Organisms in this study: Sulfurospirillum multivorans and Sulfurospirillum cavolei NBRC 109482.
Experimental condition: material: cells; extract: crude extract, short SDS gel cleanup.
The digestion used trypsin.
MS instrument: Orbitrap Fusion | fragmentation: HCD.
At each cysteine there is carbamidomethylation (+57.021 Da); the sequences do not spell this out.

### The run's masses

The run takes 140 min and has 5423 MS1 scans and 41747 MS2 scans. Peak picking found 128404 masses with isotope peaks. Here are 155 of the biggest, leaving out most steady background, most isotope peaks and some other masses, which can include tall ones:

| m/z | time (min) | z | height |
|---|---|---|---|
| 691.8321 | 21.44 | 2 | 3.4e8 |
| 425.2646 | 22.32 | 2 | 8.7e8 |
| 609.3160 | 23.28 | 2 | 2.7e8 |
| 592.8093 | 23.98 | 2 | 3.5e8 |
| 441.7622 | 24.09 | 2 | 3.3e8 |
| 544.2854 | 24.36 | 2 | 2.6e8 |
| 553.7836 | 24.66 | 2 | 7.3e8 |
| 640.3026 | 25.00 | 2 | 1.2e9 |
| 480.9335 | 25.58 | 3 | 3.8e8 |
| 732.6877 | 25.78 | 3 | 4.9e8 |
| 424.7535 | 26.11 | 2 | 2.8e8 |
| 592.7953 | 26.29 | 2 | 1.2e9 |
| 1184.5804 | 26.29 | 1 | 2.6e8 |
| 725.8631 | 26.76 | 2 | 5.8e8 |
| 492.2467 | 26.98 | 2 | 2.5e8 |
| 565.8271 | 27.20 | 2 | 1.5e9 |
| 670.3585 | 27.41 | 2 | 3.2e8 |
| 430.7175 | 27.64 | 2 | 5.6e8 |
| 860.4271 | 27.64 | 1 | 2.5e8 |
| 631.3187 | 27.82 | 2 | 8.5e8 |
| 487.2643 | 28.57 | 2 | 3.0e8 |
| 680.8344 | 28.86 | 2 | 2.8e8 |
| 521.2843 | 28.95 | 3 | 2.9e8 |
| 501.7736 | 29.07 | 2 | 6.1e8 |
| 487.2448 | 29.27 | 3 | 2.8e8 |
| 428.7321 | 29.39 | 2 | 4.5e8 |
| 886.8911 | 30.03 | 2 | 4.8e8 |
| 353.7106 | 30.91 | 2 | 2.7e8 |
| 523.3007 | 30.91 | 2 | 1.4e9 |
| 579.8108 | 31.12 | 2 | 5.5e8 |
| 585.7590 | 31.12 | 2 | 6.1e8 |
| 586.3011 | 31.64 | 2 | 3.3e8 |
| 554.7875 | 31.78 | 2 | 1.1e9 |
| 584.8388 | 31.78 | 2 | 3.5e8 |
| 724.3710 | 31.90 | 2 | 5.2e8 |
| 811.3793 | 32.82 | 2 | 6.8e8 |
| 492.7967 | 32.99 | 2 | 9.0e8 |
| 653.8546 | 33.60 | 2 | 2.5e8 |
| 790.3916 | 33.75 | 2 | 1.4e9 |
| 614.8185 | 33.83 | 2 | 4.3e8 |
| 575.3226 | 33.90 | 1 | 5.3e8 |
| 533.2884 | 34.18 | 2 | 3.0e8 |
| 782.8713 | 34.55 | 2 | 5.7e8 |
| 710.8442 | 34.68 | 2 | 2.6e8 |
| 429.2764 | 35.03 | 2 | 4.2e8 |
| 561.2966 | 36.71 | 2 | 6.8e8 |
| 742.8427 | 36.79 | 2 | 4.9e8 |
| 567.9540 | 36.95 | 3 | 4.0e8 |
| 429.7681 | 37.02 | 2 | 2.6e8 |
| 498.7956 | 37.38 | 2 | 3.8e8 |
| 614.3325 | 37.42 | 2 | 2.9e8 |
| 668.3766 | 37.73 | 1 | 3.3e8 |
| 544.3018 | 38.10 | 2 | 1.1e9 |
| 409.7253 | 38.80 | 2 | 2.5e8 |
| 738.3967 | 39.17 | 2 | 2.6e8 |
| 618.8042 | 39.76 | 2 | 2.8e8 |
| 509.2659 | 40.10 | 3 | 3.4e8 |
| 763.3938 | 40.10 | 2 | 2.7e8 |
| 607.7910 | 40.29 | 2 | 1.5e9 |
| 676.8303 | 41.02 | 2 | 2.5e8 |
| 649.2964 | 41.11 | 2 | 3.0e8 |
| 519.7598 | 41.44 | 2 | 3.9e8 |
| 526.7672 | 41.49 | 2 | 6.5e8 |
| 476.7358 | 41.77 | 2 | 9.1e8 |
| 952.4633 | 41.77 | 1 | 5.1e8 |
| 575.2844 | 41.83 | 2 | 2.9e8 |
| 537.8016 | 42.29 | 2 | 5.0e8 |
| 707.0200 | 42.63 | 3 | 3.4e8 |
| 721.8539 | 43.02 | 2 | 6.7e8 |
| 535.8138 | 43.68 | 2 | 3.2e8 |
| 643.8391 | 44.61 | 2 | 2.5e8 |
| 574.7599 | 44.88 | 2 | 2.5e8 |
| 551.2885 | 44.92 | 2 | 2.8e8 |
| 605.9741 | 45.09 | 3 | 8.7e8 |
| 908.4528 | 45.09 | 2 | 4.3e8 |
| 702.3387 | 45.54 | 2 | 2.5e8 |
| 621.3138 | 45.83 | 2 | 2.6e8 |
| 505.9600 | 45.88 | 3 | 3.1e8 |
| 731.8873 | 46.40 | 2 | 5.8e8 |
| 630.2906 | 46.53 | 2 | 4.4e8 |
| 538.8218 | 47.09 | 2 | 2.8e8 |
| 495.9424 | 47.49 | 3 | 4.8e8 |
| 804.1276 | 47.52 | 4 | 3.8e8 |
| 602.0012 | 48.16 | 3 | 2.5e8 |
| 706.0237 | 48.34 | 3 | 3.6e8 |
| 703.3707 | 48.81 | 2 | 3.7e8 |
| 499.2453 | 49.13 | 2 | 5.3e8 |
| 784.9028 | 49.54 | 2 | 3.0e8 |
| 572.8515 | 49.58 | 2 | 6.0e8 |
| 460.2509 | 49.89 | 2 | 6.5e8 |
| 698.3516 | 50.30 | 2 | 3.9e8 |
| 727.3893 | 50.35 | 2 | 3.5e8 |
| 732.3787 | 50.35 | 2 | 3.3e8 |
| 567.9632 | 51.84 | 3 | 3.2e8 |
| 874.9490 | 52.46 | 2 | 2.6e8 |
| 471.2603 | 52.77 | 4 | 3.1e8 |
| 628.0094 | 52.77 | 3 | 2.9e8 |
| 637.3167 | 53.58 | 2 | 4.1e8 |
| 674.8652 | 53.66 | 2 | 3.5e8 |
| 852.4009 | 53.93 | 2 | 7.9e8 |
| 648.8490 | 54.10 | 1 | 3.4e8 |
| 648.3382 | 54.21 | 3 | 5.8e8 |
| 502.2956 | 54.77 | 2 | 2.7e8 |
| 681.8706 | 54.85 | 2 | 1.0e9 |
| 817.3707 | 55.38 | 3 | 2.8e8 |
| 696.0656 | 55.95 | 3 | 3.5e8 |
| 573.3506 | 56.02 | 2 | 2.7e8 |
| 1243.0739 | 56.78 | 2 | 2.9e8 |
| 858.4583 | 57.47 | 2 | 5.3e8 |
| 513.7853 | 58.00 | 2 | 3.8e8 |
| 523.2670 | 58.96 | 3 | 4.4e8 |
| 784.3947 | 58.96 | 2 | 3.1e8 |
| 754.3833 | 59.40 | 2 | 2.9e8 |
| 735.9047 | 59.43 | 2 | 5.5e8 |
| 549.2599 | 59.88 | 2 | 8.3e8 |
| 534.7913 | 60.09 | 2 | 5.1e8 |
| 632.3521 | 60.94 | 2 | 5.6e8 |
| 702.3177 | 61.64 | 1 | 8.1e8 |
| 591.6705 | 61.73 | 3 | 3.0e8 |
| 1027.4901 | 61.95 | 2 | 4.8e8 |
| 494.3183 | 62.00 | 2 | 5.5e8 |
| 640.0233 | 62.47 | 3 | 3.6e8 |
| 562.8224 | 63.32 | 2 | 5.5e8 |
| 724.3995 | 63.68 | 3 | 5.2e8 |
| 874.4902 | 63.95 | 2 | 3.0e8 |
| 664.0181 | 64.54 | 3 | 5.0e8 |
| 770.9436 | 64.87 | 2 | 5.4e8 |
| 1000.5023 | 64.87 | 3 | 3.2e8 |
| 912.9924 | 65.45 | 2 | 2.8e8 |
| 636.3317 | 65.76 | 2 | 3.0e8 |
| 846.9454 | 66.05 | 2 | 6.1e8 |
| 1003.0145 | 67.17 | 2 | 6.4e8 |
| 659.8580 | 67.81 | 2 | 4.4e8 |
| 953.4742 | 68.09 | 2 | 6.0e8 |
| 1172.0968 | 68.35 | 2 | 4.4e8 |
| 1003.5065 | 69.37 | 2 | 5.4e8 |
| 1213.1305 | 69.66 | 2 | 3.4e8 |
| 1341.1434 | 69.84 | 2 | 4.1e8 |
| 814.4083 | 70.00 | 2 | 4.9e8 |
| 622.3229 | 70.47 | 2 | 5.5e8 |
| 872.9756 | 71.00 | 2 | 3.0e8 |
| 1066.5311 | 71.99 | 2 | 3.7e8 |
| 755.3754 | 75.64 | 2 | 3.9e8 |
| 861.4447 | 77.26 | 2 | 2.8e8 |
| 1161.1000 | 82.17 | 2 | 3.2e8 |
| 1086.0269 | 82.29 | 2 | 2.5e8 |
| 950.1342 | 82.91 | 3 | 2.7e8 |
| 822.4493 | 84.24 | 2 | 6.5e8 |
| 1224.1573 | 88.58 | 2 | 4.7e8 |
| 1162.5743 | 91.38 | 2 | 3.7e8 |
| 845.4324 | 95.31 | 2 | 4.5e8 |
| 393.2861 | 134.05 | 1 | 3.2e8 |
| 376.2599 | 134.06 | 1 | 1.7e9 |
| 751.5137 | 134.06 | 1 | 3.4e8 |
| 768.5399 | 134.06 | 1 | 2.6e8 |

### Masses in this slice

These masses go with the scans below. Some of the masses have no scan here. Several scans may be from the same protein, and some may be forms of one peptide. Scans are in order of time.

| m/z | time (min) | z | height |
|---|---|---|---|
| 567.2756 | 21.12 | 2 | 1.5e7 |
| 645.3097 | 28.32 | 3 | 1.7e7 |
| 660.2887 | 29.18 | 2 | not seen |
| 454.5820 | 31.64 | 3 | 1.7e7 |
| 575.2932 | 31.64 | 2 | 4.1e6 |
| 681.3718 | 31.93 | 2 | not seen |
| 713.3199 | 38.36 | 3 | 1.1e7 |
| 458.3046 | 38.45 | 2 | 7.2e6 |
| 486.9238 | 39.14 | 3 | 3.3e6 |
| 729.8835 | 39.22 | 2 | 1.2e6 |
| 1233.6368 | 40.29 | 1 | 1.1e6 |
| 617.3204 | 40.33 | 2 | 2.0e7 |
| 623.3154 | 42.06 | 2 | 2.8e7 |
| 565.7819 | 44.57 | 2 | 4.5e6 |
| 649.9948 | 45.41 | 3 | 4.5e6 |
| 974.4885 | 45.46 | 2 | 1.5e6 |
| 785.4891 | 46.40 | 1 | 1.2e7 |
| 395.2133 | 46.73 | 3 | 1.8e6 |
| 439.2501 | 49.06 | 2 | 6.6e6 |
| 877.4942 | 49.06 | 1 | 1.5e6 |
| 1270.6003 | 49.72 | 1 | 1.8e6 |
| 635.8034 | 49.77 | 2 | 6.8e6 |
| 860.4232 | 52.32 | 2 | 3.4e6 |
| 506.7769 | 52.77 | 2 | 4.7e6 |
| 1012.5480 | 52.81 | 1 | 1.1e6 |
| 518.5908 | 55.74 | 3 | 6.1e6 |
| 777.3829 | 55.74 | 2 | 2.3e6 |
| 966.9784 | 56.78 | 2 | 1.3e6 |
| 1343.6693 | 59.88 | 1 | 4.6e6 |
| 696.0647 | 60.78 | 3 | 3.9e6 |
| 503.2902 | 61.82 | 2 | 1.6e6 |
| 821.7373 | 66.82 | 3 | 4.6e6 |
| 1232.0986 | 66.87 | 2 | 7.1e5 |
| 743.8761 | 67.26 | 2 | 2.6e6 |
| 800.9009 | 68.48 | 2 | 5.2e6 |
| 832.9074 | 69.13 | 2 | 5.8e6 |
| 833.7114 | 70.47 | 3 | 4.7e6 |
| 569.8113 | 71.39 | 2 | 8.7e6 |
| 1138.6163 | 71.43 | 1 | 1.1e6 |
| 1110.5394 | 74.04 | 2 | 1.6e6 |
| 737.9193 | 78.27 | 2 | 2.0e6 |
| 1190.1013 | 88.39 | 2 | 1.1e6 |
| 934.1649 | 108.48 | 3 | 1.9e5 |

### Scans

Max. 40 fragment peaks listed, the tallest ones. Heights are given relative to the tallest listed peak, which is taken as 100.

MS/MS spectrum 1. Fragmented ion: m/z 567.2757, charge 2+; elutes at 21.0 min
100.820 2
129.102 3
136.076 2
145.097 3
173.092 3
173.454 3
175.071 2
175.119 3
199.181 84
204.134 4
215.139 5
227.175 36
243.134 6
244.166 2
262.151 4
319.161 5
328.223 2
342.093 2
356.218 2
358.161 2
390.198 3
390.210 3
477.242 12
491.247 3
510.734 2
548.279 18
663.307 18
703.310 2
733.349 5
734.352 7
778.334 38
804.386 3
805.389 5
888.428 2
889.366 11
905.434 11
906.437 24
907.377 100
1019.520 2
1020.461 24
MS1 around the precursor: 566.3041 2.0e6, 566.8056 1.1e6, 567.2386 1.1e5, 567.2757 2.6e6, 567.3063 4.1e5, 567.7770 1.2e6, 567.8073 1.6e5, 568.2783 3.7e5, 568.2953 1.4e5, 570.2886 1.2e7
Possible identities:
1. ILEDDASQSR (0.99)
Fragment assignments: 907.377 -> y8, 199.181 -> a2, 778.334 -> y7, 227.175 -> b2, 1020.461 -> y9, 548.279 -> y5, 663.307 -> y6, 477.242 -> y4, 889.366 -> y8-18, 243.134 -> internal-LE, 215.139 -> internal-LE-28, 262.151 -> y2, 175.119 -> y1, 390.210 -> y3, 328.223 -> a3, 510.734 -> y9^2, 358.161 -> internal-LED, 356.218 -> b3

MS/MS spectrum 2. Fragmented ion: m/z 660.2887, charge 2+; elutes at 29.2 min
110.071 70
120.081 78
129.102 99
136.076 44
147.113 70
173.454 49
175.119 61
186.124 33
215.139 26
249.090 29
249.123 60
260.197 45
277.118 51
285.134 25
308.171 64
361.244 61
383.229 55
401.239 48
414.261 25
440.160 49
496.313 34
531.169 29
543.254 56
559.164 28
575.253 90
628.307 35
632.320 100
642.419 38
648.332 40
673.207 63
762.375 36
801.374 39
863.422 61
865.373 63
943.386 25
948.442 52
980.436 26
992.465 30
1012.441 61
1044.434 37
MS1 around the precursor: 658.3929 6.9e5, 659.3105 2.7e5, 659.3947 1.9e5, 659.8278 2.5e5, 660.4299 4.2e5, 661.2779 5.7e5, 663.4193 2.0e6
Possible identities: no confident match

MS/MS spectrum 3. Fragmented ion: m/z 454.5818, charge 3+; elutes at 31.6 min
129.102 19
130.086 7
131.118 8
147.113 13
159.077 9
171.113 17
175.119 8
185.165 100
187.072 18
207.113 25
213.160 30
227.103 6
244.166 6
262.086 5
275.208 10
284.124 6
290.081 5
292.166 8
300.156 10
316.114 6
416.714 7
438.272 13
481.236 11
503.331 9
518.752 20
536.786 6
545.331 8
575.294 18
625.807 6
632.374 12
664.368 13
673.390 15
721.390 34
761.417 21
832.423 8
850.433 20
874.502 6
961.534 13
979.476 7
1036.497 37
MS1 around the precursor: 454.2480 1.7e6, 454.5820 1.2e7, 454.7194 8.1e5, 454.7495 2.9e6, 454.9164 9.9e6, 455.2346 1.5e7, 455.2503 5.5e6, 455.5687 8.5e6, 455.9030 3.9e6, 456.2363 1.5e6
Possible identities:
1. LVLGEEGPEYKK (0.99)
Fragment assignments: 185.165 -> a2, 1036.497 -> y9, 721.390 -> y6, 213.160 -> b2, 850.433 -> y7, 518.752 -> y9^2, 129.102 -> y1-18, 575.294 -> y10^2, 187.072 -> internal-GE, 171.113 -> internal-LG, 147.113 -> y1, 664.368 -> y5, 438.272 -> y3, 481.236 -> y8-18^2, 275.208 -> y2, 300.156 -> internal-LGE, 159.077 -> internal-GE-28, 292.166 -> internal-YK, 832.423 -> y7-18, 130.086 -> y1-17, 979.476 -> y8, 416.714 -> y7-18^2, 284.124 -> internal-EGP, 227.103 -> internal-PE, 316.114 -> internal-GEE
Further peaks fit a co-eluting peptide: LCESIEESIKR [z=3] - 175.119 -> y1, 503.331 -> y4, 632.374 -> y5, 761.417 -> y6, 874.502 -> y7, 961.534 -> y8

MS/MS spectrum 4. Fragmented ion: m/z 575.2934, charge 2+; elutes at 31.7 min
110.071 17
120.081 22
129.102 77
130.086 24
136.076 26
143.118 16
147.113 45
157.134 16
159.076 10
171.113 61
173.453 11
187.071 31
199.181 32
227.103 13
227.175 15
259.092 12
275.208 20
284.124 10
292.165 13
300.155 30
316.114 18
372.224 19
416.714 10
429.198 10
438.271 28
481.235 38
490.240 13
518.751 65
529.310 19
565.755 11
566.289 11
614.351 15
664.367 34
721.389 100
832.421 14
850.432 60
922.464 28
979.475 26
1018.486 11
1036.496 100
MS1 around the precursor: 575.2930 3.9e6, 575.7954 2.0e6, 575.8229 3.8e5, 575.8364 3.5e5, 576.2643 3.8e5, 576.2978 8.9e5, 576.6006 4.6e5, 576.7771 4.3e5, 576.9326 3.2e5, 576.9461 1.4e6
Relative to scan 3, this peptide measures about 212.15 Da lighter. The two peak together, so the shorter may have broken off the longer in the ion source. The peaks in common include scan 3's y2, y3, y5, y6, y7, y8, y9 and y9^2.
Possible identities:
1. LGEEGPEYKK (0.99)
Fragment assignments: 1036.496 -> y9, 721.389 -> y6, 129.102 -> y1-18, 518.751 -> y9^2, 171.113 -> b2, 850.432 -> y7, 147.113 -> y1, 481.235 -> y8-18^2, 664.367 -> y5, 187.071 -> internal-GE, 300.155 -> b3, 438.271 -> y3, 979.475 -> y8, 136.076 -> imm. Y, 130.086 -> y1-17, 275.208 -> y2, 316.114 -> internal-GEE, 143.118 -> a2, 832.421 -> y7-18, 292.165 -> internal-YK, 227.103 -> internal-PE, 490.240 -> y8^2, 259.092 -> internal-EE, 1018.486 -> y9-18, 566.289 -> precursor-18^2, 416.714 -> y7-18^2, 429.198 -> b4, 284.124 -> internal-EGP, 159.076 -> internal-GE-28

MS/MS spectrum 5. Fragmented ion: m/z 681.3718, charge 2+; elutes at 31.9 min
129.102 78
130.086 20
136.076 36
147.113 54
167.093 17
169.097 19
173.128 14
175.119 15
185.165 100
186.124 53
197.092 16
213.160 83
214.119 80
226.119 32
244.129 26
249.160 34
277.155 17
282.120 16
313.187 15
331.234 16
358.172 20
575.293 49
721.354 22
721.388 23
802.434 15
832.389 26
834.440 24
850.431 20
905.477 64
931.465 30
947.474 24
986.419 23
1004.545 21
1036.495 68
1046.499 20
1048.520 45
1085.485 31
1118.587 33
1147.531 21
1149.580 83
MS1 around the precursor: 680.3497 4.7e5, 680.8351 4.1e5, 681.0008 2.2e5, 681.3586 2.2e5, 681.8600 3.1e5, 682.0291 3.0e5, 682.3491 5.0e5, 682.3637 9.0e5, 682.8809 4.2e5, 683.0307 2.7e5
Same neutral mass as scan 3, at another charge and at about the same time. Recurring here: that scan's b2, y1, y6, y7, y9 and y10^2.
Possible identities:
1. LVLGEEGPEYKK (0.90)
Fragment assignments: 185.165 -> a2, 213.160 -> b2, 1149.580 -> y10, 129.102 -> y1-18, 1036.495 -> y9, 147.113 -> y1, 575.293 -> y10^2, 136.076 -> imm. Y, 721.388 -> y6, 850.431 -> y7, 130.086 -> y1-17

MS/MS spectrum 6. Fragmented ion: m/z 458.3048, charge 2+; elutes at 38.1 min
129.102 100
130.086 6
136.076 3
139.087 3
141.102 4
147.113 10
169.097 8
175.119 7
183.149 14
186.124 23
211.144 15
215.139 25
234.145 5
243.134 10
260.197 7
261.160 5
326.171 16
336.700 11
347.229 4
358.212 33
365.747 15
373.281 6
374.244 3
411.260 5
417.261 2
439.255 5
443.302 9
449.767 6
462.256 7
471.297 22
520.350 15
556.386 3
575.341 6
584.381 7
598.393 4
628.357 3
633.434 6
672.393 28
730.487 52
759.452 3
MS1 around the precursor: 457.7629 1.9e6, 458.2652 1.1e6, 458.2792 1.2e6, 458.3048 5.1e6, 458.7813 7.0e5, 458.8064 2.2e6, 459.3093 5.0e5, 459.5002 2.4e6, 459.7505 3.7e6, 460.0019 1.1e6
Possible identities:
1. GKPIFILK (0.99)
Fragment assignments: 129.102 -> y1-18, 730.487 -> y6, 358.212 -> internal-PIF, 186.124 -> b2, 471.297 -> internal-PIFI, 520.350 -> y4, 365.747 -> y6^2, 147.113 -> y1, 169.097 -> b2-17, 584.381 -> internal-PIFIL, 260.197 -> y2, 130.086 -> y1-17, 373.281 -> y3, 633.434 -> y5, 374.244 -> internal-IFI
Further peaks fit a co-eluting peptide: IEPLDISK [z=2] - 234.145 -> y2, 243.134 -> b2, 347.229 -> y3, 462.256 -> y4, 575.341 -> y5, 672.393 -> y6

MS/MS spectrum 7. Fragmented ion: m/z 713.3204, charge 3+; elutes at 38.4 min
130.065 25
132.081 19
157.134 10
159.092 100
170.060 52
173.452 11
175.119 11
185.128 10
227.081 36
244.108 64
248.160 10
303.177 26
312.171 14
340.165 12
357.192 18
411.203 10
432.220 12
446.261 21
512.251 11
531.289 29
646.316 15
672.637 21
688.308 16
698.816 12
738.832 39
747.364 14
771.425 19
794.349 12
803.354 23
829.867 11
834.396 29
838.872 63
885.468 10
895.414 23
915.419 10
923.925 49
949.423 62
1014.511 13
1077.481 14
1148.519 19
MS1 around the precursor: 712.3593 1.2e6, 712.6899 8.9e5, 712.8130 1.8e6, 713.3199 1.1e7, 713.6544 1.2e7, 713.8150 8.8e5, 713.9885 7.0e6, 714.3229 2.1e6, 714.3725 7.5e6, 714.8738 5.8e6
Possible identities: unknown

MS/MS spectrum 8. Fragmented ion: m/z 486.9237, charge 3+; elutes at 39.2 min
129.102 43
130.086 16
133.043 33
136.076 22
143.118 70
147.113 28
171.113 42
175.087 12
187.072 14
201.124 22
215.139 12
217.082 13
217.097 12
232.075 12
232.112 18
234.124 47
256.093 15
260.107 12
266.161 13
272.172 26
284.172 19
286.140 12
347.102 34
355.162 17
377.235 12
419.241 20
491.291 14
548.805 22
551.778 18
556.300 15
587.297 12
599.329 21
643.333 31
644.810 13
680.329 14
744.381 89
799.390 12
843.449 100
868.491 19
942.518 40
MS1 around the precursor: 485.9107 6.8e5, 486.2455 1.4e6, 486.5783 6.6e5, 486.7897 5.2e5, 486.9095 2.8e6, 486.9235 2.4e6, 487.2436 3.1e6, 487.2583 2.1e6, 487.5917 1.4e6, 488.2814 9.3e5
Possible identities:
1. NFTDIDDKIIHK (0.99)
Fragment assignments: 234.124 -> a2, 129.102 -> y1-18, 147.113 -> y1, 548.805 -> y9^2, 599.329 -> y10^2, 284.172 -> y2, 868.491 -> y7, 130.086 -> y1-17, 491.291 -> y8^2, 266.161 -> y2-18, 377.235 -> y6^2
Further peaks fit a co-eluting peptide: VADACVVTSHFPR [z=3] - 171.113 -> b2, 272.172 -> y2, 286.140 -> b3, 419.241 -> y3, 556.300 -> y4, 643.333 -> y5, 744.381 -> y6, 843.449 -> y7, 942.518 -> y8

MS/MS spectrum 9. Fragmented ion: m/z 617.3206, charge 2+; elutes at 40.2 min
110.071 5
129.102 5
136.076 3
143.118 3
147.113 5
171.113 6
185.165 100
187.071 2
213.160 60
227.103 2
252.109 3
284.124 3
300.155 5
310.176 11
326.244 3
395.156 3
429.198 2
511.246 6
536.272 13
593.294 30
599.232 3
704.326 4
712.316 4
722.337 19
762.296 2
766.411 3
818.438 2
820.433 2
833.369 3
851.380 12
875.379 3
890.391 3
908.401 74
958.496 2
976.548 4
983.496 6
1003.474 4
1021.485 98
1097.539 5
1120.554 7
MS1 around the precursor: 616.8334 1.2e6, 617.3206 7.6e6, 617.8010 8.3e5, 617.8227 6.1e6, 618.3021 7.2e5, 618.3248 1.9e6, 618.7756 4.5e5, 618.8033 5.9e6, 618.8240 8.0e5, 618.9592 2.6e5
Compared with scan 3, this peptide measures about 128.10 Da lighter. Recurring here: scan 3's b2 and y1. Moved by the same mass: scan 3's y3 to 310.176 (y2 here), y5 to 536.272 (y4 here), y6 to 593.294 (y5 here), y7 to 722.337 (y6 here), y8 to 851.380 (y7 here).
Possible identities:
1. LVLGEEGPEYK (0.99)
Fragment assignments: 185.165 -> a2, 1021.485 -> y9, 908.401 -> y8, 213.160 -> b2, 593.294 -> y5, 722.337 -> y6, 536.272 -> y4, 851.380 -> y7, 310.176 -> y2, 1120.554 -> y10, 171.113 -> internal-LG, 511.246 -> y9^2, 129.102 -> y1-18, 300.155 -> internal-LGE, 147.113 -> y1, 704.326 -> y6-18, 1003.474 -> y9-18, 284.124 -> internal-EGP, 833.369 -> y7-18, 890.391 -> y8-18, 326.244 -> b3, 143.118 -> internal-LG-28, 136.076 -> imm. Y, 187.071 -> internal-GE, 429.198 -> internal-LGEE, 227.103 -> internal-PE

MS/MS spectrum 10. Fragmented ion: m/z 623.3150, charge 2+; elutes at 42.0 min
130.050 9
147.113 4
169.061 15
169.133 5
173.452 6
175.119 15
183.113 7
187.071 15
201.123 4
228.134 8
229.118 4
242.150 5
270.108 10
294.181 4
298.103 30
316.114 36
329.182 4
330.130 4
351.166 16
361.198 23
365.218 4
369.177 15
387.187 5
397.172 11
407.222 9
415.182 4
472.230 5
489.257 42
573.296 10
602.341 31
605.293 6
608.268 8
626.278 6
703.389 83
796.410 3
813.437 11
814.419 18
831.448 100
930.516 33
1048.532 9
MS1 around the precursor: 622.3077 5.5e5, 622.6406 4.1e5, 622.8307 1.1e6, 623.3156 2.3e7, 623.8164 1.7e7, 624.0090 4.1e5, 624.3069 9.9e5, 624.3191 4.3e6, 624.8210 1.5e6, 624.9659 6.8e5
Possible identities:
1. EGEVQTIQWR (0.99)
Fragment assignments: 831.448 -> y6, 703.389 -> y5, 489.257 -> y3, 316.114 -> b3, 930.516 -> y7, 602.341 -> y4, 298.103 -> b3-18, 361.198 -> y2, 814.419 -> y6-17, 175.119 -> y1, 169.061 -> b2-18, 187.071 -> b2, 813.437 -> y6-18, 397.172 -> b4-18, 407.222 -> y6-18^2, 228.134 -> internal-VQ, 626.278 -> b6-18, 242.150 -> internal-IQ, 387.187 -> a4, 472.230 -> y3-17, 229.118 -> internal-EV, 415.182 -> b4, 201.123 -> internal-EV-28, 329.182 -> internal-VQT

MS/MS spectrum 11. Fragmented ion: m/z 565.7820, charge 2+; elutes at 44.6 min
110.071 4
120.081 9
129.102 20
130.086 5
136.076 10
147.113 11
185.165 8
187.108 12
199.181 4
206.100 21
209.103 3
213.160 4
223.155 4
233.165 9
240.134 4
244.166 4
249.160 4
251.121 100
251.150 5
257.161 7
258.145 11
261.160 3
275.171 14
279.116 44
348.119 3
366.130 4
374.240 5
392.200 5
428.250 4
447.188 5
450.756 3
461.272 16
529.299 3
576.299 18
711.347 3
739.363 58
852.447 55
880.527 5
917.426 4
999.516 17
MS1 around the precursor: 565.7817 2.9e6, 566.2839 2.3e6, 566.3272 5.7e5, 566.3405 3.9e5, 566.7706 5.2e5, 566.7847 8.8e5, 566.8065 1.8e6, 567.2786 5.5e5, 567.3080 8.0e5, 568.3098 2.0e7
Possible identities:
1. MFIYDSVQK (0.99)
Fragment assignments: 251.121 -> a2, 739.363 -> y6, 852.447 -> y7, 279.116 -> b2, 129.102 -> y1-18, 576.299 -> y5, 999.516 -> y8, 461.272 -> y4, 275.171 -> y2, 187.108 -> internal-SV, 258.145 -> y2-17, 147.113 -> y1, 136.076 -> imm. Y, 120.081 -> imm. F, 233.165 -> internal-FI-28, 257.161 -> y2-18, 130.086 -> y1-17, 374.240 -> y3, 392.200 -> b3, 366.130 -> internal-YDS, 261.160 -> internal-FI, 348.119 -> internal-YDS-18

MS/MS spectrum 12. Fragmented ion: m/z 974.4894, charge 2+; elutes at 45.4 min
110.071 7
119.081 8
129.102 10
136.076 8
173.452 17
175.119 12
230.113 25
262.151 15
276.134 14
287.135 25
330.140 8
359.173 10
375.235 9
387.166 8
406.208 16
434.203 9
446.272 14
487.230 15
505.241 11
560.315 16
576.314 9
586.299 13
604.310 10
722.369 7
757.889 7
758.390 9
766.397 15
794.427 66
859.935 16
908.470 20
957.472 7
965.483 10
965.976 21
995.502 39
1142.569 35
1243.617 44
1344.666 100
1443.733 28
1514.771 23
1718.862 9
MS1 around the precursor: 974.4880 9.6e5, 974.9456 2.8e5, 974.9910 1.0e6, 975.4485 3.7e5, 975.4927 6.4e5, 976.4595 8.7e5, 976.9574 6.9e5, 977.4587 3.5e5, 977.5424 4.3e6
Possible identities:
1. TQGFAVTTFSNPHNAISR (0.99)
Fragment assignments: 1344.666 -> y12, 794.427 -> y7, 1243.617 -> y11, 995.502 -> y9, 1142.569 -> y10, 1443.733 -> y13, 287.135 -> b3, 230.113 -> b2, 1514.771 -> y14, 965.976 -> precursor-17^2, 908.470 -> y8, 560.315 -> y5, 406.208 -> a4, 859.935 -> y16^2, 262.151 -> y2, 487.230 -> b5-18, 446.272 -> y4, 276.134 -> internal-GFA, 586.299 -> b6-18, 175.119 -> y1, 505.241 -> b5, 965.483 -> precursor-18^2, 604.310 -> b6, 375.235 -> y3, 1718.862 -> y16, 434.203 -> b4, 758.390 -> y14^2 13C, 576.314 -> a6, 110.071 -> imm. H, 757.889 -> y14^2, 722.369 -> y13^2

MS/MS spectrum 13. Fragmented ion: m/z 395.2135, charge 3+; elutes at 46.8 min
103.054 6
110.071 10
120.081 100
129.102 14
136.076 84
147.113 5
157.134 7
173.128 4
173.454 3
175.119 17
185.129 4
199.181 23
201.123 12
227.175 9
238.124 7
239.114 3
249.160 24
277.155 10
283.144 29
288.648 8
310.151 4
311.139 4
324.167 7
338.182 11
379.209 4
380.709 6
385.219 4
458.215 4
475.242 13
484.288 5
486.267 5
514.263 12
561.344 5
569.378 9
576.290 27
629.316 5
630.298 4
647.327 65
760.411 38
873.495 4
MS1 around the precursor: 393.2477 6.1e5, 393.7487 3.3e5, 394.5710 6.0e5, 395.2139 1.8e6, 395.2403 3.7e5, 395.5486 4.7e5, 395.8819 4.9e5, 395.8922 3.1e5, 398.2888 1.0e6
Possible identities:
1. FYLLATHYR (0.99)
Fragment assignments: 120.081 -> imm. F, 136.076 -> imm. Y, 647.327 -> y5, 760.411 -> y6, 283.144 -> a2, 576.290 -> y4, 249.160 -> internal-YL-28, 199.181 -> internal-LL-28, 175.119 -> y1, 475.242 -> y3, 338.182 -> y2, 277.155 -> internal-YL, 110.071 -> imm. H, 227.175 -> internal-LL, 288.648 -> y4^2, 157.134 -> internal-LA-28, 238.124 -> y3^2, 324.167 -> y5^2, 380.709 -> y6^2, 629.316 -> y5-18, 458.215 -> y3-17, 311.139 -> b2, 630.298 -> y5-17, 310.151 -> internal-ATH, 873.495 -> y7, 185.129 -> internal-LA, 239.114 -> internal-TH

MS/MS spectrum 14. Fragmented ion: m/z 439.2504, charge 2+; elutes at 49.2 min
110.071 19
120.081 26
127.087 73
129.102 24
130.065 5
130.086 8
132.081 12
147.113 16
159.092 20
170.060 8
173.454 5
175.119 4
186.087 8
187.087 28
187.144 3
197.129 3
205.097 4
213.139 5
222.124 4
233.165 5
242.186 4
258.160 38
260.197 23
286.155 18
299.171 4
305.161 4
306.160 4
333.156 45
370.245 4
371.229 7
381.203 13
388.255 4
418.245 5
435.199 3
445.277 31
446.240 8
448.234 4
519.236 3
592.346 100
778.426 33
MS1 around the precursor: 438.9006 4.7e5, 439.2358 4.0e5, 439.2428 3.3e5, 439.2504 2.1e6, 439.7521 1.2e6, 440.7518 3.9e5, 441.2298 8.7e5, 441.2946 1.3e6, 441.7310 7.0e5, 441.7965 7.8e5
Possible identities:
1. VWFGQLK (0.99)
Fragment assignments: 592.346 -> y5, 333.156 -> internal-FGQ, 258.160 -> a2, 778.426 -> y6, 445.277 -> y4, 120.081 -> imm. F, 129.102 -> y1-18, 260.197 -> y2, 159.092 -> imm. W, 286.155 -> b2, 147.113 -> y1, 381.203 -> y6-17^2, 446.240 -> internal-FGQL, 130.086 -> y1-17, 186.087 -> internal-GQ, 371.229 -> y3-17, 370.245 -> y3-18, 388.255 -> y3, 205.097 -> internal-FG, 299.171 -> internal-GQL, 242.186 -> y2-18, 519.236 -> internal-WFGQ

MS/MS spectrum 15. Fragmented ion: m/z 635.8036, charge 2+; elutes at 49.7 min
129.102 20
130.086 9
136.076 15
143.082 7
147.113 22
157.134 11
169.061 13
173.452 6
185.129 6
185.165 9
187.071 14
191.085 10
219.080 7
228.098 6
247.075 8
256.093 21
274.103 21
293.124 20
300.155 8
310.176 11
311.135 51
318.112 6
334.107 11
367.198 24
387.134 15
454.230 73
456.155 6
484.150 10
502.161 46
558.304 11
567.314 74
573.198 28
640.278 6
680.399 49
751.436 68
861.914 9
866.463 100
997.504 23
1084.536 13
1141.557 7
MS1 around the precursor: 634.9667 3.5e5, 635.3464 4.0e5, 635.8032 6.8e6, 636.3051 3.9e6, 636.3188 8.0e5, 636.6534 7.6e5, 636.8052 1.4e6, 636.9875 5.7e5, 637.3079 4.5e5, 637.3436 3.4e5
Possible identities:
1. EGSMDAIISGYK (0.99)
Fragment assignments: 866.463 -> y8, 567.314 -> y5, 454.230 -> y4, 751.436 -> y7, 680.399 -> y6, 502.161 -> b5-18, 573.198 -> b6-18, 367.198 -> y3, 997.504 -> y9, 147.113 -> y1, 256.093 -> b3-18, 274.103 -> b3, 129.102 -> y1-18, 387.134 -> b4-18, 136.076 -> imm. Y, 187.071 -> b2, 1084.536 -> y10, 169.061 -> b2-18, 310.176 -> y2, 157.134 -> internal-AI-28, 334.107 -> internal-SMD, 191.085 -> internal-SM-28, 130.086 -> y1-17, 300.155 -> internal-DAI, 247.075 -> internal-MD, 1141.557 -> y11, 219.080 -> internal-SM, 318.112 -> internal-MDA, 185.129 -> internal-AI

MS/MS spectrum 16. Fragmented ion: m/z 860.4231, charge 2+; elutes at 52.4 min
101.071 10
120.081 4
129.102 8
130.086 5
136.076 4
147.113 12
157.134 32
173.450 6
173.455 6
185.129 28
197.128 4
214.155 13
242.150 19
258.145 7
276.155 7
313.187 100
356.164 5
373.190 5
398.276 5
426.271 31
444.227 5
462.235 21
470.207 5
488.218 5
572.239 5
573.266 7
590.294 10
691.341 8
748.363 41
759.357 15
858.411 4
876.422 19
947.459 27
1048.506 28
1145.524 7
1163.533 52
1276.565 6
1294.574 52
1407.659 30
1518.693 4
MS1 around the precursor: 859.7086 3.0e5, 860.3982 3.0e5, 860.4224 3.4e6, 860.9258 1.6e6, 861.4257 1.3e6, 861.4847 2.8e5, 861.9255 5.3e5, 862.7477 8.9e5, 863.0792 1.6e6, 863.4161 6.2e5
Possible identities:
1. AIQLMDTAQGTQWEK (0.99)
Fragment assignments: 313.187 -> b3, 1294.574 -> y11, 1163.533 -> y10, 748.363 -> y6, 157.134 -> a2, 426.271 -> b4, 1407.659 -> y12, 1048.506 -> y9, 185.129 -> b2, 947.459 -> y8, 462.235 -> y3, 876.422 -> y7, 242.150 -> internal-IQ, 759.357 -> y13-18^2, 214.155 -> internal-IQ-28, 147.113 -> y1, 590.294 -> y4, 101.071 -> imm. Q, 691.341 -> y5, 129.102 -> y1-18, 1145.524 -> y10-18, 258.145 -> y2-18, 573.266 -> y4-17, 276.155 -> y2, 1276.565 -> y11-18, 398.276 -> a4, 488.218 -> internal-QLMD, 444.227 -> y3-18, 130.086 -> y1-17, 373.190 -> internal-QLM, 858.411 -> y7-18, 1518.693 -> y13-17

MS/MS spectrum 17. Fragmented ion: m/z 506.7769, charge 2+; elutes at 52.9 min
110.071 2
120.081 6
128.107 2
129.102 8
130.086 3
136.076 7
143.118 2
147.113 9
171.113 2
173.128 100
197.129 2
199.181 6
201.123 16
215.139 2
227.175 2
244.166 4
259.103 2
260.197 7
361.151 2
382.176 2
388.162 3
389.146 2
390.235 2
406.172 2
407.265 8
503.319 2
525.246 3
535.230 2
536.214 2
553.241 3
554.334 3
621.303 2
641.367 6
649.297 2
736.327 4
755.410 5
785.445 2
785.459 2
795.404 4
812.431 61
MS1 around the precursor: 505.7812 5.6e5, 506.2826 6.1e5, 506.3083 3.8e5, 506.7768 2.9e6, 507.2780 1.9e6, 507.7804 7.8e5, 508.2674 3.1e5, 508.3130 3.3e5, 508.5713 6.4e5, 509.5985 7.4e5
Possible identities:
1. SLGNSFFLK (0.99)
Fragment assignments: 173.128 -> a2, 812.431 -> y7, 201.123 -> b2, 147.113 -> y1, 407.265 -> y3, 129.102 -> y1-18, 260.197 -> y2, 120.081 -> imm. F, 641.367 -> y5, 755.410 -> y6, 736.327 -> b7-17, 795.404 -> y7-17, 130.086 -> y1-17, 554.334 -> y4, 382.176 -> internal-SFF, 171.113 -> internal-LG, 406.172 -> internal-GNSF, 143.118 -> internal-LG-28, 390.235 -> y3-17, 259.103 -> internal-GNS

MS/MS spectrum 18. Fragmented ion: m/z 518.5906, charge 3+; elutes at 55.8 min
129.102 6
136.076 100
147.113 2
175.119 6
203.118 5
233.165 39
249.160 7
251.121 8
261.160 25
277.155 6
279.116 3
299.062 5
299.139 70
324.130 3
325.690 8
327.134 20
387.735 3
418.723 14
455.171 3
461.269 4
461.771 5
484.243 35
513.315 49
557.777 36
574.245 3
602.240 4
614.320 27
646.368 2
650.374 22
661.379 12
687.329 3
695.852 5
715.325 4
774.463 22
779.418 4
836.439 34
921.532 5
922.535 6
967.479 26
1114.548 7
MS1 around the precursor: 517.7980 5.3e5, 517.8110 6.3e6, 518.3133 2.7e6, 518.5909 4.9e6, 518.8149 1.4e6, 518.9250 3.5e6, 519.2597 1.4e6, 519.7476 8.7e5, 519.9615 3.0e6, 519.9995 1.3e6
Possible identities:
1. YYLFMGEHPQLR (0.99)
Fragment assignments: 136.076 -> imm. Y, 299.139 -> a2, 513.315 -> y4, 233.165 -> internal-LF-28, 557.777 -> y9^2, 484.243 -> y8^2, 836.439 -> y7, 614.320 -> y10^2, 967.479 -> y8, 261.160 -> internal-LF, 650.374 -> y5, 327.134 -> b2, 418.723 -> y7^2, 325.690 -> y5^2, 251.121 -> internal-FM-28, 249.160 -> internal-YL-28, 1114.548 -> y9, 175.119 -> y1, 277.155 -> internal-YL, 695.852 -> y11^2, 779.418 -> y6, 455.171 -> internal-MGEH, 324.130 -> internal-GEH, 279.116 -> internal-FM

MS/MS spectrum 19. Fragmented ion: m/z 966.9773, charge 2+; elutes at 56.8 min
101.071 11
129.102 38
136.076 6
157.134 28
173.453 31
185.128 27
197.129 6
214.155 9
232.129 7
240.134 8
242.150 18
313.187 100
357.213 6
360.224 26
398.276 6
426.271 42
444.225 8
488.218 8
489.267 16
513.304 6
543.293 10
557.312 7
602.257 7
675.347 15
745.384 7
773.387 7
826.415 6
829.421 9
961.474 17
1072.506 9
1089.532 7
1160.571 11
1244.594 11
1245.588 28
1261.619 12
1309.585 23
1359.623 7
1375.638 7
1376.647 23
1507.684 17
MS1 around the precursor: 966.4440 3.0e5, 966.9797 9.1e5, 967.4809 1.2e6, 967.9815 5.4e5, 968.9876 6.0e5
Against scan 16, this peptide measures about 213.11 Da heavier. The peaks in common include that scan's b2, b3 and b4. Shifted by that mass: scan 16's y1 to 360.224 (y3 here), y2 to 489.267 (y4 here), y3 to 675.347 (y5 here), y6 to 961.474 (y8 here), y7 to 1089.532 (y9 here).
Possible identities:
1. AIQLMDTAQGTQWEKVN (0.99)
Fragment assignments: 313.187 -> b3, 426.271 -> b4, 157.134 -> a2, 185.128 -> b2, 360.224 -> y3, 1376.647 -> y12, 242.150 -> internal-IQ, 961.474 -> y8, 1507.684 -> y13, 489.267 -> y4, 675.347 -> y5, 1261.619 -> y11, 101.071 -> imm. Q, 1160.571 -> y10, 1244.594 -> y11-17, 543.293 -> internal-WEKV, 214.155 -> internal-IQ-28, 1072.506 -> y9-17, 444.225 -> internal-WEK, 488.218 -> internal-QLMD, 232.129 -> y2, 1359.623 -> y12-17, 773.387 -> b7, 1089.532 -> y9, 557.312 -> b5, 357.213 -> internal-EKV, 398.276 -> a4, 826.415 -> b8-18

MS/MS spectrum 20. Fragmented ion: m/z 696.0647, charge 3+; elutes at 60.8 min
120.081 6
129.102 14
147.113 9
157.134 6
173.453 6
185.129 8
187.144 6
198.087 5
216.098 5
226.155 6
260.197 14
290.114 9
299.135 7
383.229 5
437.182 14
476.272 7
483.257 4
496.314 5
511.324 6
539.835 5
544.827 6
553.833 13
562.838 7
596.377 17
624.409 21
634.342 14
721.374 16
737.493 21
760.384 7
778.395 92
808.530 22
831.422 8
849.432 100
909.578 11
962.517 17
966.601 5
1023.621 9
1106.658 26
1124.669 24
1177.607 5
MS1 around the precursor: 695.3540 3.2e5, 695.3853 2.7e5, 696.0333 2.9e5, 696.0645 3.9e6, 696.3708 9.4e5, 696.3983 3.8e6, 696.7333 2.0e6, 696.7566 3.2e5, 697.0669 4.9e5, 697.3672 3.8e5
Possible identities: no peptide assigned

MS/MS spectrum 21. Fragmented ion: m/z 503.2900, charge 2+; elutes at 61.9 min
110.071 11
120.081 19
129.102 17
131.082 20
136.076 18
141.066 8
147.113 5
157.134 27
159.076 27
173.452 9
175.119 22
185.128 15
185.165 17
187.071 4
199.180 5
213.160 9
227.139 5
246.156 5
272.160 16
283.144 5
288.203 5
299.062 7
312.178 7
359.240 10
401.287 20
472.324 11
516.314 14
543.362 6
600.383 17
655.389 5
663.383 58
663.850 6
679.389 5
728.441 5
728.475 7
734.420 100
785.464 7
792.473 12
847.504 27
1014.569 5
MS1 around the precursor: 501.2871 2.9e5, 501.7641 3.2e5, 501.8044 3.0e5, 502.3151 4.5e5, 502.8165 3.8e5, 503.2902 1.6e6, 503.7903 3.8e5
Possible identities:
1. SAIAFDLLR (0.99)
Fragment assignments: 734.420 -> y6, 663.383 -> y5, 159.076 -> b2, 847.504 -> y7, 175.119 -> y1, 131.082 -> a2, 401.287 -> y3, 120.081 -> imm. F, 272.160 -> b3, 516.314 -> y4, 141.066 -> b2-18, 288.203 -> y2
Further peaks fit a co-eluting peptide: AIYFGATGGAGALLAR [z=3] - 185.128 -> b2, 246.156 -> y2, 359.240 -> y3, 472.324 -> y4, 543.362 -> y5, 600.383 -> y6, 728.441 -> y8, 785.464 -> y9, 1014.569 -> y12

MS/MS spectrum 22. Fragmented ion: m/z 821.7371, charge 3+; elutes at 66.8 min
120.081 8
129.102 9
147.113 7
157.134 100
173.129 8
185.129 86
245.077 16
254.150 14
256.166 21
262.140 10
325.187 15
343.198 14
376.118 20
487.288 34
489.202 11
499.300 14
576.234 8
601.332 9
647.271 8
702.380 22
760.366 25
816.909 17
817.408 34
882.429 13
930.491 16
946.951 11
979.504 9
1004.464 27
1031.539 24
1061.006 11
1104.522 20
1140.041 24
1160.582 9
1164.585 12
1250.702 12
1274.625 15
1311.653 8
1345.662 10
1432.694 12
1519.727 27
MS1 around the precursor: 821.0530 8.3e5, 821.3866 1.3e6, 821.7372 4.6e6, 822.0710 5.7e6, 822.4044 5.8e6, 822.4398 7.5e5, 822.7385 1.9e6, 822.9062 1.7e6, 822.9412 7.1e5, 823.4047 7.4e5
Possible identities:
1. ALASLDEMISSANETLDTNPKDK (0.99)
Fragment assignments: 157.134 -> a2, 185.129 -> b2, 487.288 -> y4, 817.408 -> y7, 1519.727 -> y14, 1004.464 -> y18^2, 760.366 -> y14^2, 1140.041 -> y21^2, 1031.539 -> y9, 702.380 -> y6, 256.166 -> b3, 376.118 -> internal-DEM, 1104.522 -> y20^2, 816.909 -> y15^2, 245.077 -> internal-DE, 930.491 -> y8, 1274.625 -> y11, 325.187 -> b4-18, 343.198 -> b4, 882.429 -> y16^2, 1432.694 -> y13, 946.951 -> y17^2, 1061.006 -> y19^2, 489.202 -> internal-LDEM, 1345.662 -> y12, 262.140 -> y2, 601.332 -> y5, 129.102 -> y1-18, 1160.582 -> y10, 147.113 -> y1

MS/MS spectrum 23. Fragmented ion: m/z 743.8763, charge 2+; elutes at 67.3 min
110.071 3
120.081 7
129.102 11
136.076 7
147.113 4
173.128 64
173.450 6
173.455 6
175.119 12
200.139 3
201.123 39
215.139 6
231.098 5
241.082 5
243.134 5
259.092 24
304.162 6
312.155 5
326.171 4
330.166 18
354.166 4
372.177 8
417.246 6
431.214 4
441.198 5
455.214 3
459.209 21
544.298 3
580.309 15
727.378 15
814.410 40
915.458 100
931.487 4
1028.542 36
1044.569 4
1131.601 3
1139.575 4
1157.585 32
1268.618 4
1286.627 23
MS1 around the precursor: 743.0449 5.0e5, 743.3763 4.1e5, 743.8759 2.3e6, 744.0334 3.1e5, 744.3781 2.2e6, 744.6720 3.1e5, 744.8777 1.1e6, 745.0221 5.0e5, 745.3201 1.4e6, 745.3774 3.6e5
Possible identities:
1. SLEEITSFYIER (0.99)
Fragment assignments: 915.458 -> y7, 173.128 -> a2, 814.410 -> y6, 201.123 -> b2, 1028.542 -> y8, 1157.585 -> y9, 259.092 -> internal-EE, 1286.627 -> y10, 459.209 -> b4, 330.166 -> b3, 727.378 -> y5, 580.309 -> y4, 175.119 -> y1, 372.177 -> internal-LEE, 136.076 -> imm. Y, 120.081 -> imm. F, 417.246 -> y3, 215.139 -> internal-IT, 304.162 -> y2, 243.134 -> internal-LE, 241.082 -> internal-EE-18, 441.198 -> b4-18, 312.155 -> b3-18, 231.098 -> internal-EE-28, 354.166 -> internal-LEE-18, 431.214 -> a4, 1139.575 -> y9-18, 1268.618 -> y10-18

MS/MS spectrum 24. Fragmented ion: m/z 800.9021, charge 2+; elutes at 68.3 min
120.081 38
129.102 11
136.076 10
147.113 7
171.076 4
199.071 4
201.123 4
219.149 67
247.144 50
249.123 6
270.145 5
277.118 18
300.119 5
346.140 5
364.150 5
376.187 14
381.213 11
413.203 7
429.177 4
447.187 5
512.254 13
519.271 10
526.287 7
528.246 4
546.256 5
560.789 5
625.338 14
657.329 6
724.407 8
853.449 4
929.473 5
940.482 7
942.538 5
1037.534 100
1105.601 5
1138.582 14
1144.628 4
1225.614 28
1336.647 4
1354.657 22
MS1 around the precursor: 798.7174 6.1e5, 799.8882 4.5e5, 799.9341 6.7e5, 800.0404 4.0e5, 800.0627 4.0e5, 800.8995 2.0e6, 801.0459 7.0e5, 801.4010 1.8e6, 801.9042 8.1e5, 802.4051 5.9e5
Possible identities:
1. VFESTPSEVLMSFK (0.99)
Fragment assignments: 1037.534 -> y9, 219.149 -> a2, 247.144 -> b2, 120.081 -> imm. F, 1225.614 -> y11, 1354.657 -> y12, 277.118 -> internal-FE, 1138.582 -> y10, 376.187 -> b3, 625.338 -> y5, 512.254 -> y4, 129.102 -> y1-18, 381.213 -> y3, 519.271 -> y9^2, 724.407 -> y6, 147.113 -> y1, 526.287 -> internal-PSEVL, 413.203 -> internal-PSEV, 940.482 -> y8, 249.123 -> internal-FE-28, 657.329 -> internal-PSEVLM, 346.140 -> internal-FES-18, 560.789 -> y10-18^2, 364.150 -> internal-FES, 546.256 -> b5-18, 1336.647 -> y12-18, 853.449 -> y7

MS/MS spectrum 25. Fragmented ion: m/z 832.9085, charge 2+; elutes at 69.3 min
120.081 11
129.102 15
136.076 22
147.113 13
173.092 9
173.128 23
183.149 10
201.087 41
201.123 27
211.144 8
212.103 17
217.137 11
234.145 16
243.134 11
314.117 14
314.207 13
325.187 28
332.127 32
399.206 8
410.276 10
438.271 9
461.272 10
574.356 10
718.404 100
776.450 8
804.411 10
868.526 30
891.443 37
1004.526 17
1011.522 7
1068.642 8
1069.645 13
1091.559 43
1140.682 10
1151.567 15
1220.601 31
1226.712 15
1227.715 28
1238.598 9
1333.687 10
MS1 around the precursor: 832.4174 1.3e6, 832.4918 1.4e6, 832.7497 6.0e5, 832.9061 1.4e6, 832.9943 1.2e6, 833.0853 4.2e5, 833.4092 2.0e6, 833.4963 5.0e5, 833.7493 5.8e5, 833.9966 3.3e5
Possible identities:
1. EAMLESLSDDLNISK (0.99)
Fragment assignments: 1091.559 -> y10, 201.087 -> b2, 891.443 -> y8, 332.127 -> b3, 1220.601 -> y11, 1004.526 -> y9, 234.145 -> y2, 129.102 -> y1-18, 314.117 -> b3-18, 147.113 -> y1, 1333.687 -> y12, 461.272 -> y4, 574.356 -> y5, 804.411 -> y7, 173.092 -> a2

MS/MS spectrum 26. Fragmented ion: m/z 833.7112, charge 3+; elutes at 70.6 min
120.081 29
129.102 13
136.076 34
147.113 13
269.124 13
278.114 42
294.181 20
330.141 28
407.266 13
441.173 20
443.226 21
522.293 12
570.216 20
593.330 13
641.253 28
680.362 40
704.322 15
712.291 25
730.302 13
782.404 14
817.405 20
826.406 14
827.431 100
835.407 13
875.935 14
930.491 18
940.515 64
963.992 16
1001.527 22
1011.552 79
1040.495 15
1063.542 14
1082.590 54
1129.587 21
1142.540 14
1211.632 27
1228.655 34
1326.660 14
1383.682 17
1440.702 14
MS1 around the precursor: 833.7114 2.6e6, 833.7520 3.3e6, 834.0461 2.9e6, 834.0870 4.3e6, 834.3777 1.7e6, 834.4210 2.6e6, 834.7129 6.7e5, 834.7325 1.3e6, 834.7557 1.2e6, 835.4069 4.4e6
Possible identities: no confident match

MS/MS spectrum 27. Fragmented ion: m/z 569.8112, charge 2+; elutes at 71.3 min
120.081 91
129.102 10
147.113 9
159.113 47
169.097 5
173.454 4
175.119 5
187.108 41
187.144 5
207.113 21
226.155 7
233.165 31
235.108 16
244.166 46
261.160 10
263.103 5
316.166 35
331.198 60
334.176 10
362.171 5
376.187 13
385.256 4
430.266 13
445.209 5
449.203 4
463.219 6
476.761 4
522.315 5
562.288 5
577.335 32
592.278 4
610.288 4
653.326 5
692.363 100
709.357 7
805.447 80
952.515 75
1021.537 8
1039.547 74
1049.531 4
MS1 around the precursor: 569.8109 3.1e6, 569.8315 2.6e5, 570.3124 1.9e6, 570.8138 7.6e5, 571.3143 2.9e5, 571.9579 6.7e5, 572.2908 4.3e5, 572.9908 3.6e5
Possible identities:
1. VSFLDFVSPK (0.99)
Fragment assignments: 692.363 -> y6, 120.081 -> imm. F, 805.447 -> y7, 952.515 -> y8, 1039.547 -> y9, 331.198 -> y3, 159.113 -> a2, 244.166 -> y2, 187.108 -> b2, 316.166 -> b3-18, 577.335 -> y5, 233.165 -> internal-FL-28, 207.113 -> internal-SF-28, 235.108 -> internal-SF, 376.187 -> internal-FLD, 430.266 -> y4, 129.102 -> y1-18, 261.160 -> internal-FL, 334.176 -> b3, 147.113 -> y1, 1021.537 -> y9-18, 709.357 -> b6, 226.155 -> y2-18, 463.219 -> internal-SFLD, 169.097 -> b2-18, 263.103 -> internal-DF, 562.288 -> b5, 362.171 -> internal-DFV, 449.203 -> internal-DFVS, 476.761 -> y8^2

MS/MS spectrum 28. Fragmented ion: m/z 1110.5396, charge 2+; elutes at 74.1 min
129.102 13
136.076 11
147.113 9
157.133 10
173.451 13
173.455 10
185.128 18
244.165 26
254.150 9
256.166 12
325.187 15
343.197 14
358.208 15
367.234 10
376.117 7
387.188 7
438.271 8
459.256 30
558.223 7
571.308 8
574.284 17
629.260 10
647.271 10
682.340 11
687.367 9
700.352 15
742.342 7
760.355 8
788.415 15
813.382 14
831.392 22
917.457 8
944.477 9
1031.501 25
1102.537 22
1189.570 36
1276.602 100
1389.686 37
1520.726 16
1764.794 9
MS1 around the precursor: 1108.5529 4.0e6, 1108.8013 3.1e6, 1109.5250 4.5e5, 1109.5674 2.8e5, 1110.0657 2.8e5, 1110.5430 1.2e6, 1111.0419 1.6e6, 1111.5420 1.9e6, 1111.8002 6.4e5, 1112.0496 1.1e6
Relative to scan 22, this peptide measures about 243.12 Da lighter. The peaks in common include that scan's b2, b3, b4 and y1. Shifted by that mass: that scan's y4 to 244.165 (y2 here), y5 to 358.208 (y3 here), y6 to 459.256 (y4 here), y7 to 574.284 (y5 here), y8 to 687.367 (y6 here).
Possible identities:
1. ALASLDEMISSANETLDTNPK (0.99)
Fragment assignments: 1276.602 -> y12, 1389.686 -> y13, 1189.570 -> b12, 459.256 -> y4, 244.165 -> y2, 1031.501 -> b10, 1102.537 -> y10, 831.392 -> b8, 185.128 -> b2, 574.284 -> y5, 1520.726 -> y14, 788.415 -> y7, 700.352 -> b7, 325.187 -> b4-18, 358.208 -> y3, 813.382 -> b8-18, 343.197 -> b4, 129.102 -> y1-18, 256.166 -> b3, 682.340 -> b7-18, 157.133 -> a2, 687.367 -> y6, 944.477 -> b9, 1764.794 -> y16, 147.113 -> y1, 571.308 -> b6, 438.271 -> b5-18, 917.457 -> y8, 387.188 -> internal-ASLD, 376.117 -> internal-DEM

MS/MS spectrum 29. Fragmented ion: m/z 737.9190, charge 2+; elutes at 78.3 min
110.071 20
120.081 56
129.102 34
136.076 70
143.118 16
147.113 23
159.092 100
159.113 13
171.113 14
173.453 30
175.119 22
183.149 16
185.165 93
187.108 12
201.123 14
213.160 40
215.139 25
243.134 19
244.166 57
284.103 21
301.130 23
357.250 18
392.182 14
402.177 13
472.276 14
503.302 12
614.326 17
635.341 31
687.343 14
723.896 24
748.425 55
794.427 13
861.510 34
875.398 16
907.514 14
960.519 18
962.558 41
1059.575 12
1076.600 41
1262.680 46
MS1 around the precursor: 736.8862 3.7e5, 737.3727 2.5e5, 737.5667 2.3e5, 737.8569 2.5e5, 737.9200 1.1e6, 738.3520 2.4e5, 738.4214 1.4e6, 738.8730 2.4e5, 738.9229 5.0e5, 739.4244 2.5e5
Possible identities:
1. IVWNTILYDLPK (0.99)
Fragment assignments: 159.092 -> imm. W, 185.165 -> a2, 136.076 -> imm. Y, 244.166 -> y2, 748.425 -> y6, 1262.680 -> y10, 1076.600 -> y9, 962.558 -> y8, 213.160 -> b2, 861.510 -> y7, 129.102 -> y1-18, 635.341 -> y5, 215.139 -> internal-TI, 147.113 -> y1, 301.130 -> internal-WN, 357.250 -> y3, 614.326 -> b5, 472.276 -> y4, 392.182 -> internal-LYD, 402.177 -> internal-WNT, 1059.575 -> y9-17

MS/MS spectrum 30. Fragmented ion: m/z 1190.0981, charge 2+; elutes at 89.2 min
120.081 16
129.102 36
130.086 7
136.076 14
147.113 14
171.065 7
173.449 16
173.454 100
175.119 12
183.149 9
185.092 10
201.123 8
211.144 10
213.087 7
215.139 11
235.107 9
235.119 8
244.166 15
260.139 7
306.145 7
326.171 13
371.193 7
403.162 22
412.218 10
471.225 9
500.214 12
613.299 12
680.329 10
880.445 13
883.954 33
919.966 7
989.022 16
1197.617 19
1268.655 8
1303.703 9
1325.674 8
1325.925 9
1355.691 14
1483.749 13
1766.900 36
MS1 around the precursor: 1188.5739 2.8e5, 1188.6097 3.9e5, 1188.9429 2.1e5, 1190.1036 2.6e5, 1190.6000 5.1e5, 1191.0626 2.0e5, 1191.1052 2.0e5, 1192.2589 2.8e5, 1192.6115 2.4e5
Possible identities:
1. TWDPLPSVQSAGFITVDLSSMK (0.90)
Fragment assignments: 1766.900 -> y17, 129.102 -> y1-18, 883.954 -> y17^2, 403.162 -> b3, 1197.617 -> y11, 989.022 -> y19^2, 120.081 -> imm. F, 147.113 -> y1, 1355.691 -> y13, 326.171 -> internal-DPL, 880.445 -> y8, 1483.749 -> y14, 613.299 -> b5, 500.214 -> b4, 215.139 -> internal-IT, 412.218 -> internal-PSVQ, 680.329 -> y6, 211.144 -> internal-PL, 185.092 -> internal-PS, 183.149 -> internal-PL-28, 201.123 -> internal-TV, 1268.655 -> y12, 213.087 -> internal-DP, 260.139 -> a2, 130.086 -> y1-17

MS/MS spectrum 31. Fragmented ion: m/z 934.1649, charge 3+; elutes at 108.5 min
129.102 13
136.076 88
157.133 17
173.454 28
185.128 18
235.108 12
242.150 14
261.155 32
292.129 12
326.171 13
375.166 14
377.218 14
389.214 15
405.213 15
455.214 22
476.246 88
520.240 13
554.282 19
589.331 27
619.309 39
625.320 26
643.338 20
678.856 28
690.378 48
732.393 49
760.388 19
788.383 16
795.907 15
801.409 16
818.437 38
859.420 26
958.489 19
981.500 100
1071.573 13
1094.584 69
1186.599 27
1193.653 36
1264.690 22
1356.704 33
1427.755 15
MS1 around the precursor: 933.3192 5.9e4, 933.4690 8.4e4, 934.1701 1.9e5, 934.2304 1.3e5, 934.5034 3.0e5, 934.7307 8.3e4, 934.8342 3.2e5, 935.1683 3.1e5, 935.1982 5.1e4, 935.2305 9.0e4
Possible identities: no confident match

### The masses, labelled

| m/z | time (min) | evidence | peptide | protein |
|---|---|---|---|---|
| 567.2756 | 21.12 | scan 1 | ILEDDASQSR | cysS |
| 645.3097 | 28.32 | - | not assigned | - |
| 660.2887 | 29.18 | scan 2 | not assigned | - |
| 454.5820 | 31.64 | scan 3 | LVLGEEGPEYKK | Ubiquinol-cytochrome c reductase iron-sulfur subunit (A0AA86AQB5) |
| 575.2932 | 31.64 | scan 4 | LGEEGPEYKK | Ubiquinol-cytochrome c reductase iron-sulfur subunit (A0AA86AQB5) |
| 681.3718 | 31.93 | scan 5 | LVLGEEGPEYKK | Ubiquinol-cytochrome c reductase iron-sulfur subunit (A0AA86AQB5) |
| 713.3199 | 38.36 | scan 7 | not assigned | - |
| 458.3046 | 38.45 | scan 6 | GKPIFILK | Ubiquinol-cytochrome c reductase iron-sulfur subunit (A0AA86AQB5) |
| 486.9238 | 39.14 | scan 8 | NFTDIDDKIIHK | cysS |
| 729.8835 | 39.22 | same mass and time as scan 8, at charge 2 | NFTDIDDKIIHK | cysS |
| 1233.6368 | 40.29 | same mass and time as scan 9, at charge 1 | LVLGEEGPEYK | Ubiquinol-cytochrome c reductase iron-sulfur subunit (A0AA86AQB5) |
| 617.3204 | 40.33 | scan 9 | LVLGEEGPEYK | Ubiquinol-cytochrome c reductase iron-sulfur subunit (A0AA86AQB5) |
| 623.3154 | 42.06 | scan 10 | EGEVQTIQWR | Ubiquinol-cytochrome c reductase iron-sulfur subunit (A0AA86AQB5) |
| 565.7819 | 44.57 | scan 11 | MFIYDSVQK | cysS |
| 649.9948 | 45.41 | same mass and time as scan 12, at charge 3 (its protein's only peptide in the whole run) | TQGFAVTTFSNPHNAISR | Response regulator (A0AA86DZ70) (rests on one peptide) |
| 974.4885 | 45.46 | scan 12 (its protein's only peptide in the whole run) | TQGFAVTTFSNPHNAISR | Response regulator (A0AA86DZ70) (rests on one peptide) |
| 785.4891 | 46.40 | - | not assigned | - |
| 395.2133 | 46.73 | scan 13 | FYLLATHYR | cysS |
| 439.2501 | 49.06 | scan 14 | VWFGQLK | hydC |
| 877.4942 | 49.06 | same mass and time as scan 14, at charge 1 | VWFGQLK | hydC |
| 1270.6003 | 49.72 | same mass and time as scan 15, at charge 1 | EGSMDAIISGYK | hydC |
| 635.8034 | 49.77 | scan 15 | EGSMDAIISGYK | hydC |
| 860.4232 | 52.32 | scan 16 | AIQLMDTAQGTQWEK | cysS |
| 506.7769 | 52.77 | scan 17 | SLGNSFFLK | cysS |
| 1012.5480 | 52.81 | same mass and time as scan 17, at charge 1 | SLGNSFFLK | cysS |
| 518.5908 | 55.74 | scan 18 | YYLFMGEHPQLR | hydC |
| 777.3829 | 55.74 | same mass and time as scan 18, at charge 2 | YYLFMGEHPQLR | hydC |
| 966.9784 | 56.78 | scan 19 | AIQLMDTAQGTQWEKVN | cysS |
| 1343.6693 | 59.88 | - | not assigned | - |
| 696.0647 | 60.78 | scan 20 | not assigned | - |
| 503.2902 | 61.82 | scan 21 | SAIAFDLLR | cysS |
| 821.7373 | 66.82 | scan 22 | ALASLDEMISSANETLDTNPKDK | cysS |
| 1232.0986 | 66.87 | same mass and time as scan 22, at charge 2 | ALASLDEMISSANETLDTNPKDK | cysS |
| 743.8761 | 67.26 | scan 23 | SLEEITSFYIER | cysS |
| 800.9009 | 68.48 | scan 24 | VFESTPSEVLMSFK | cysS |
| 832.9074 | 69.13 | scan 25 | EAMLESLSDDLNISK | cysS |
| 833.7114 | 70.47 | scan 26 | not assigned | - |
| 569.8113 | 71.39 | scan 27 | VSFLDFVSPK | hydC |
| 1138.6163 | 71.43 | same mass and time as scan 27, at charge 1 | VSFLDFVSPK | hydC |
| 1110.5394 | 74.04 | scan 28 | ALASLDEMISSANETLDTNPK | cysS |
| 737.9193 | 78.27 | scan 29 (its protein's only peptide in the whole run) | IVWNTILYDLPK | DUF86 domain-containing protein (A0AA86AJN2) (rests on one peptide) |
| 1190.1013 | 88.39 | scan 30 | TWDPLPSVQSAGFITVDLSSMK | Ubiquinol-cytochrome c reductase iron-sulfur subunit (A0AA86AQB5) |
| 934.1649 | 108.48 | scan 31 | not assigned | - |

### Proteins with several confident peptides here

- Scans 1, 8, 11, 13, 16, 17, 19, 21, 22, 23, 24, 25 and 28: 13 peptides of Cysteine--tRNA ligase (cysS, A0AA86ALN0). These scans cover residues 1-9, 42-50, 65-76, 83-94, 157-166, 272-280, 293-301, 328-379 and 449-465 of its 465 residues.
- Scans 3, 4, 5, 6, 9, 10 and 30: 6 peptides of Ubiquinol-cytochrome c reductase iron-sulfur subunit (SMUL_2521, A0AA86AQB5). These scans cover residues 33-72 and 151-162 of its 168 residues.
- Scans 14, 15, 18 and 27: 4 peptides of Membrane-bound NiFe hydrogenase, cytochrome b subunit (hydC, A0AA86ANH9). These scans cover residues 88-116 and 206-217 of its 225 residues.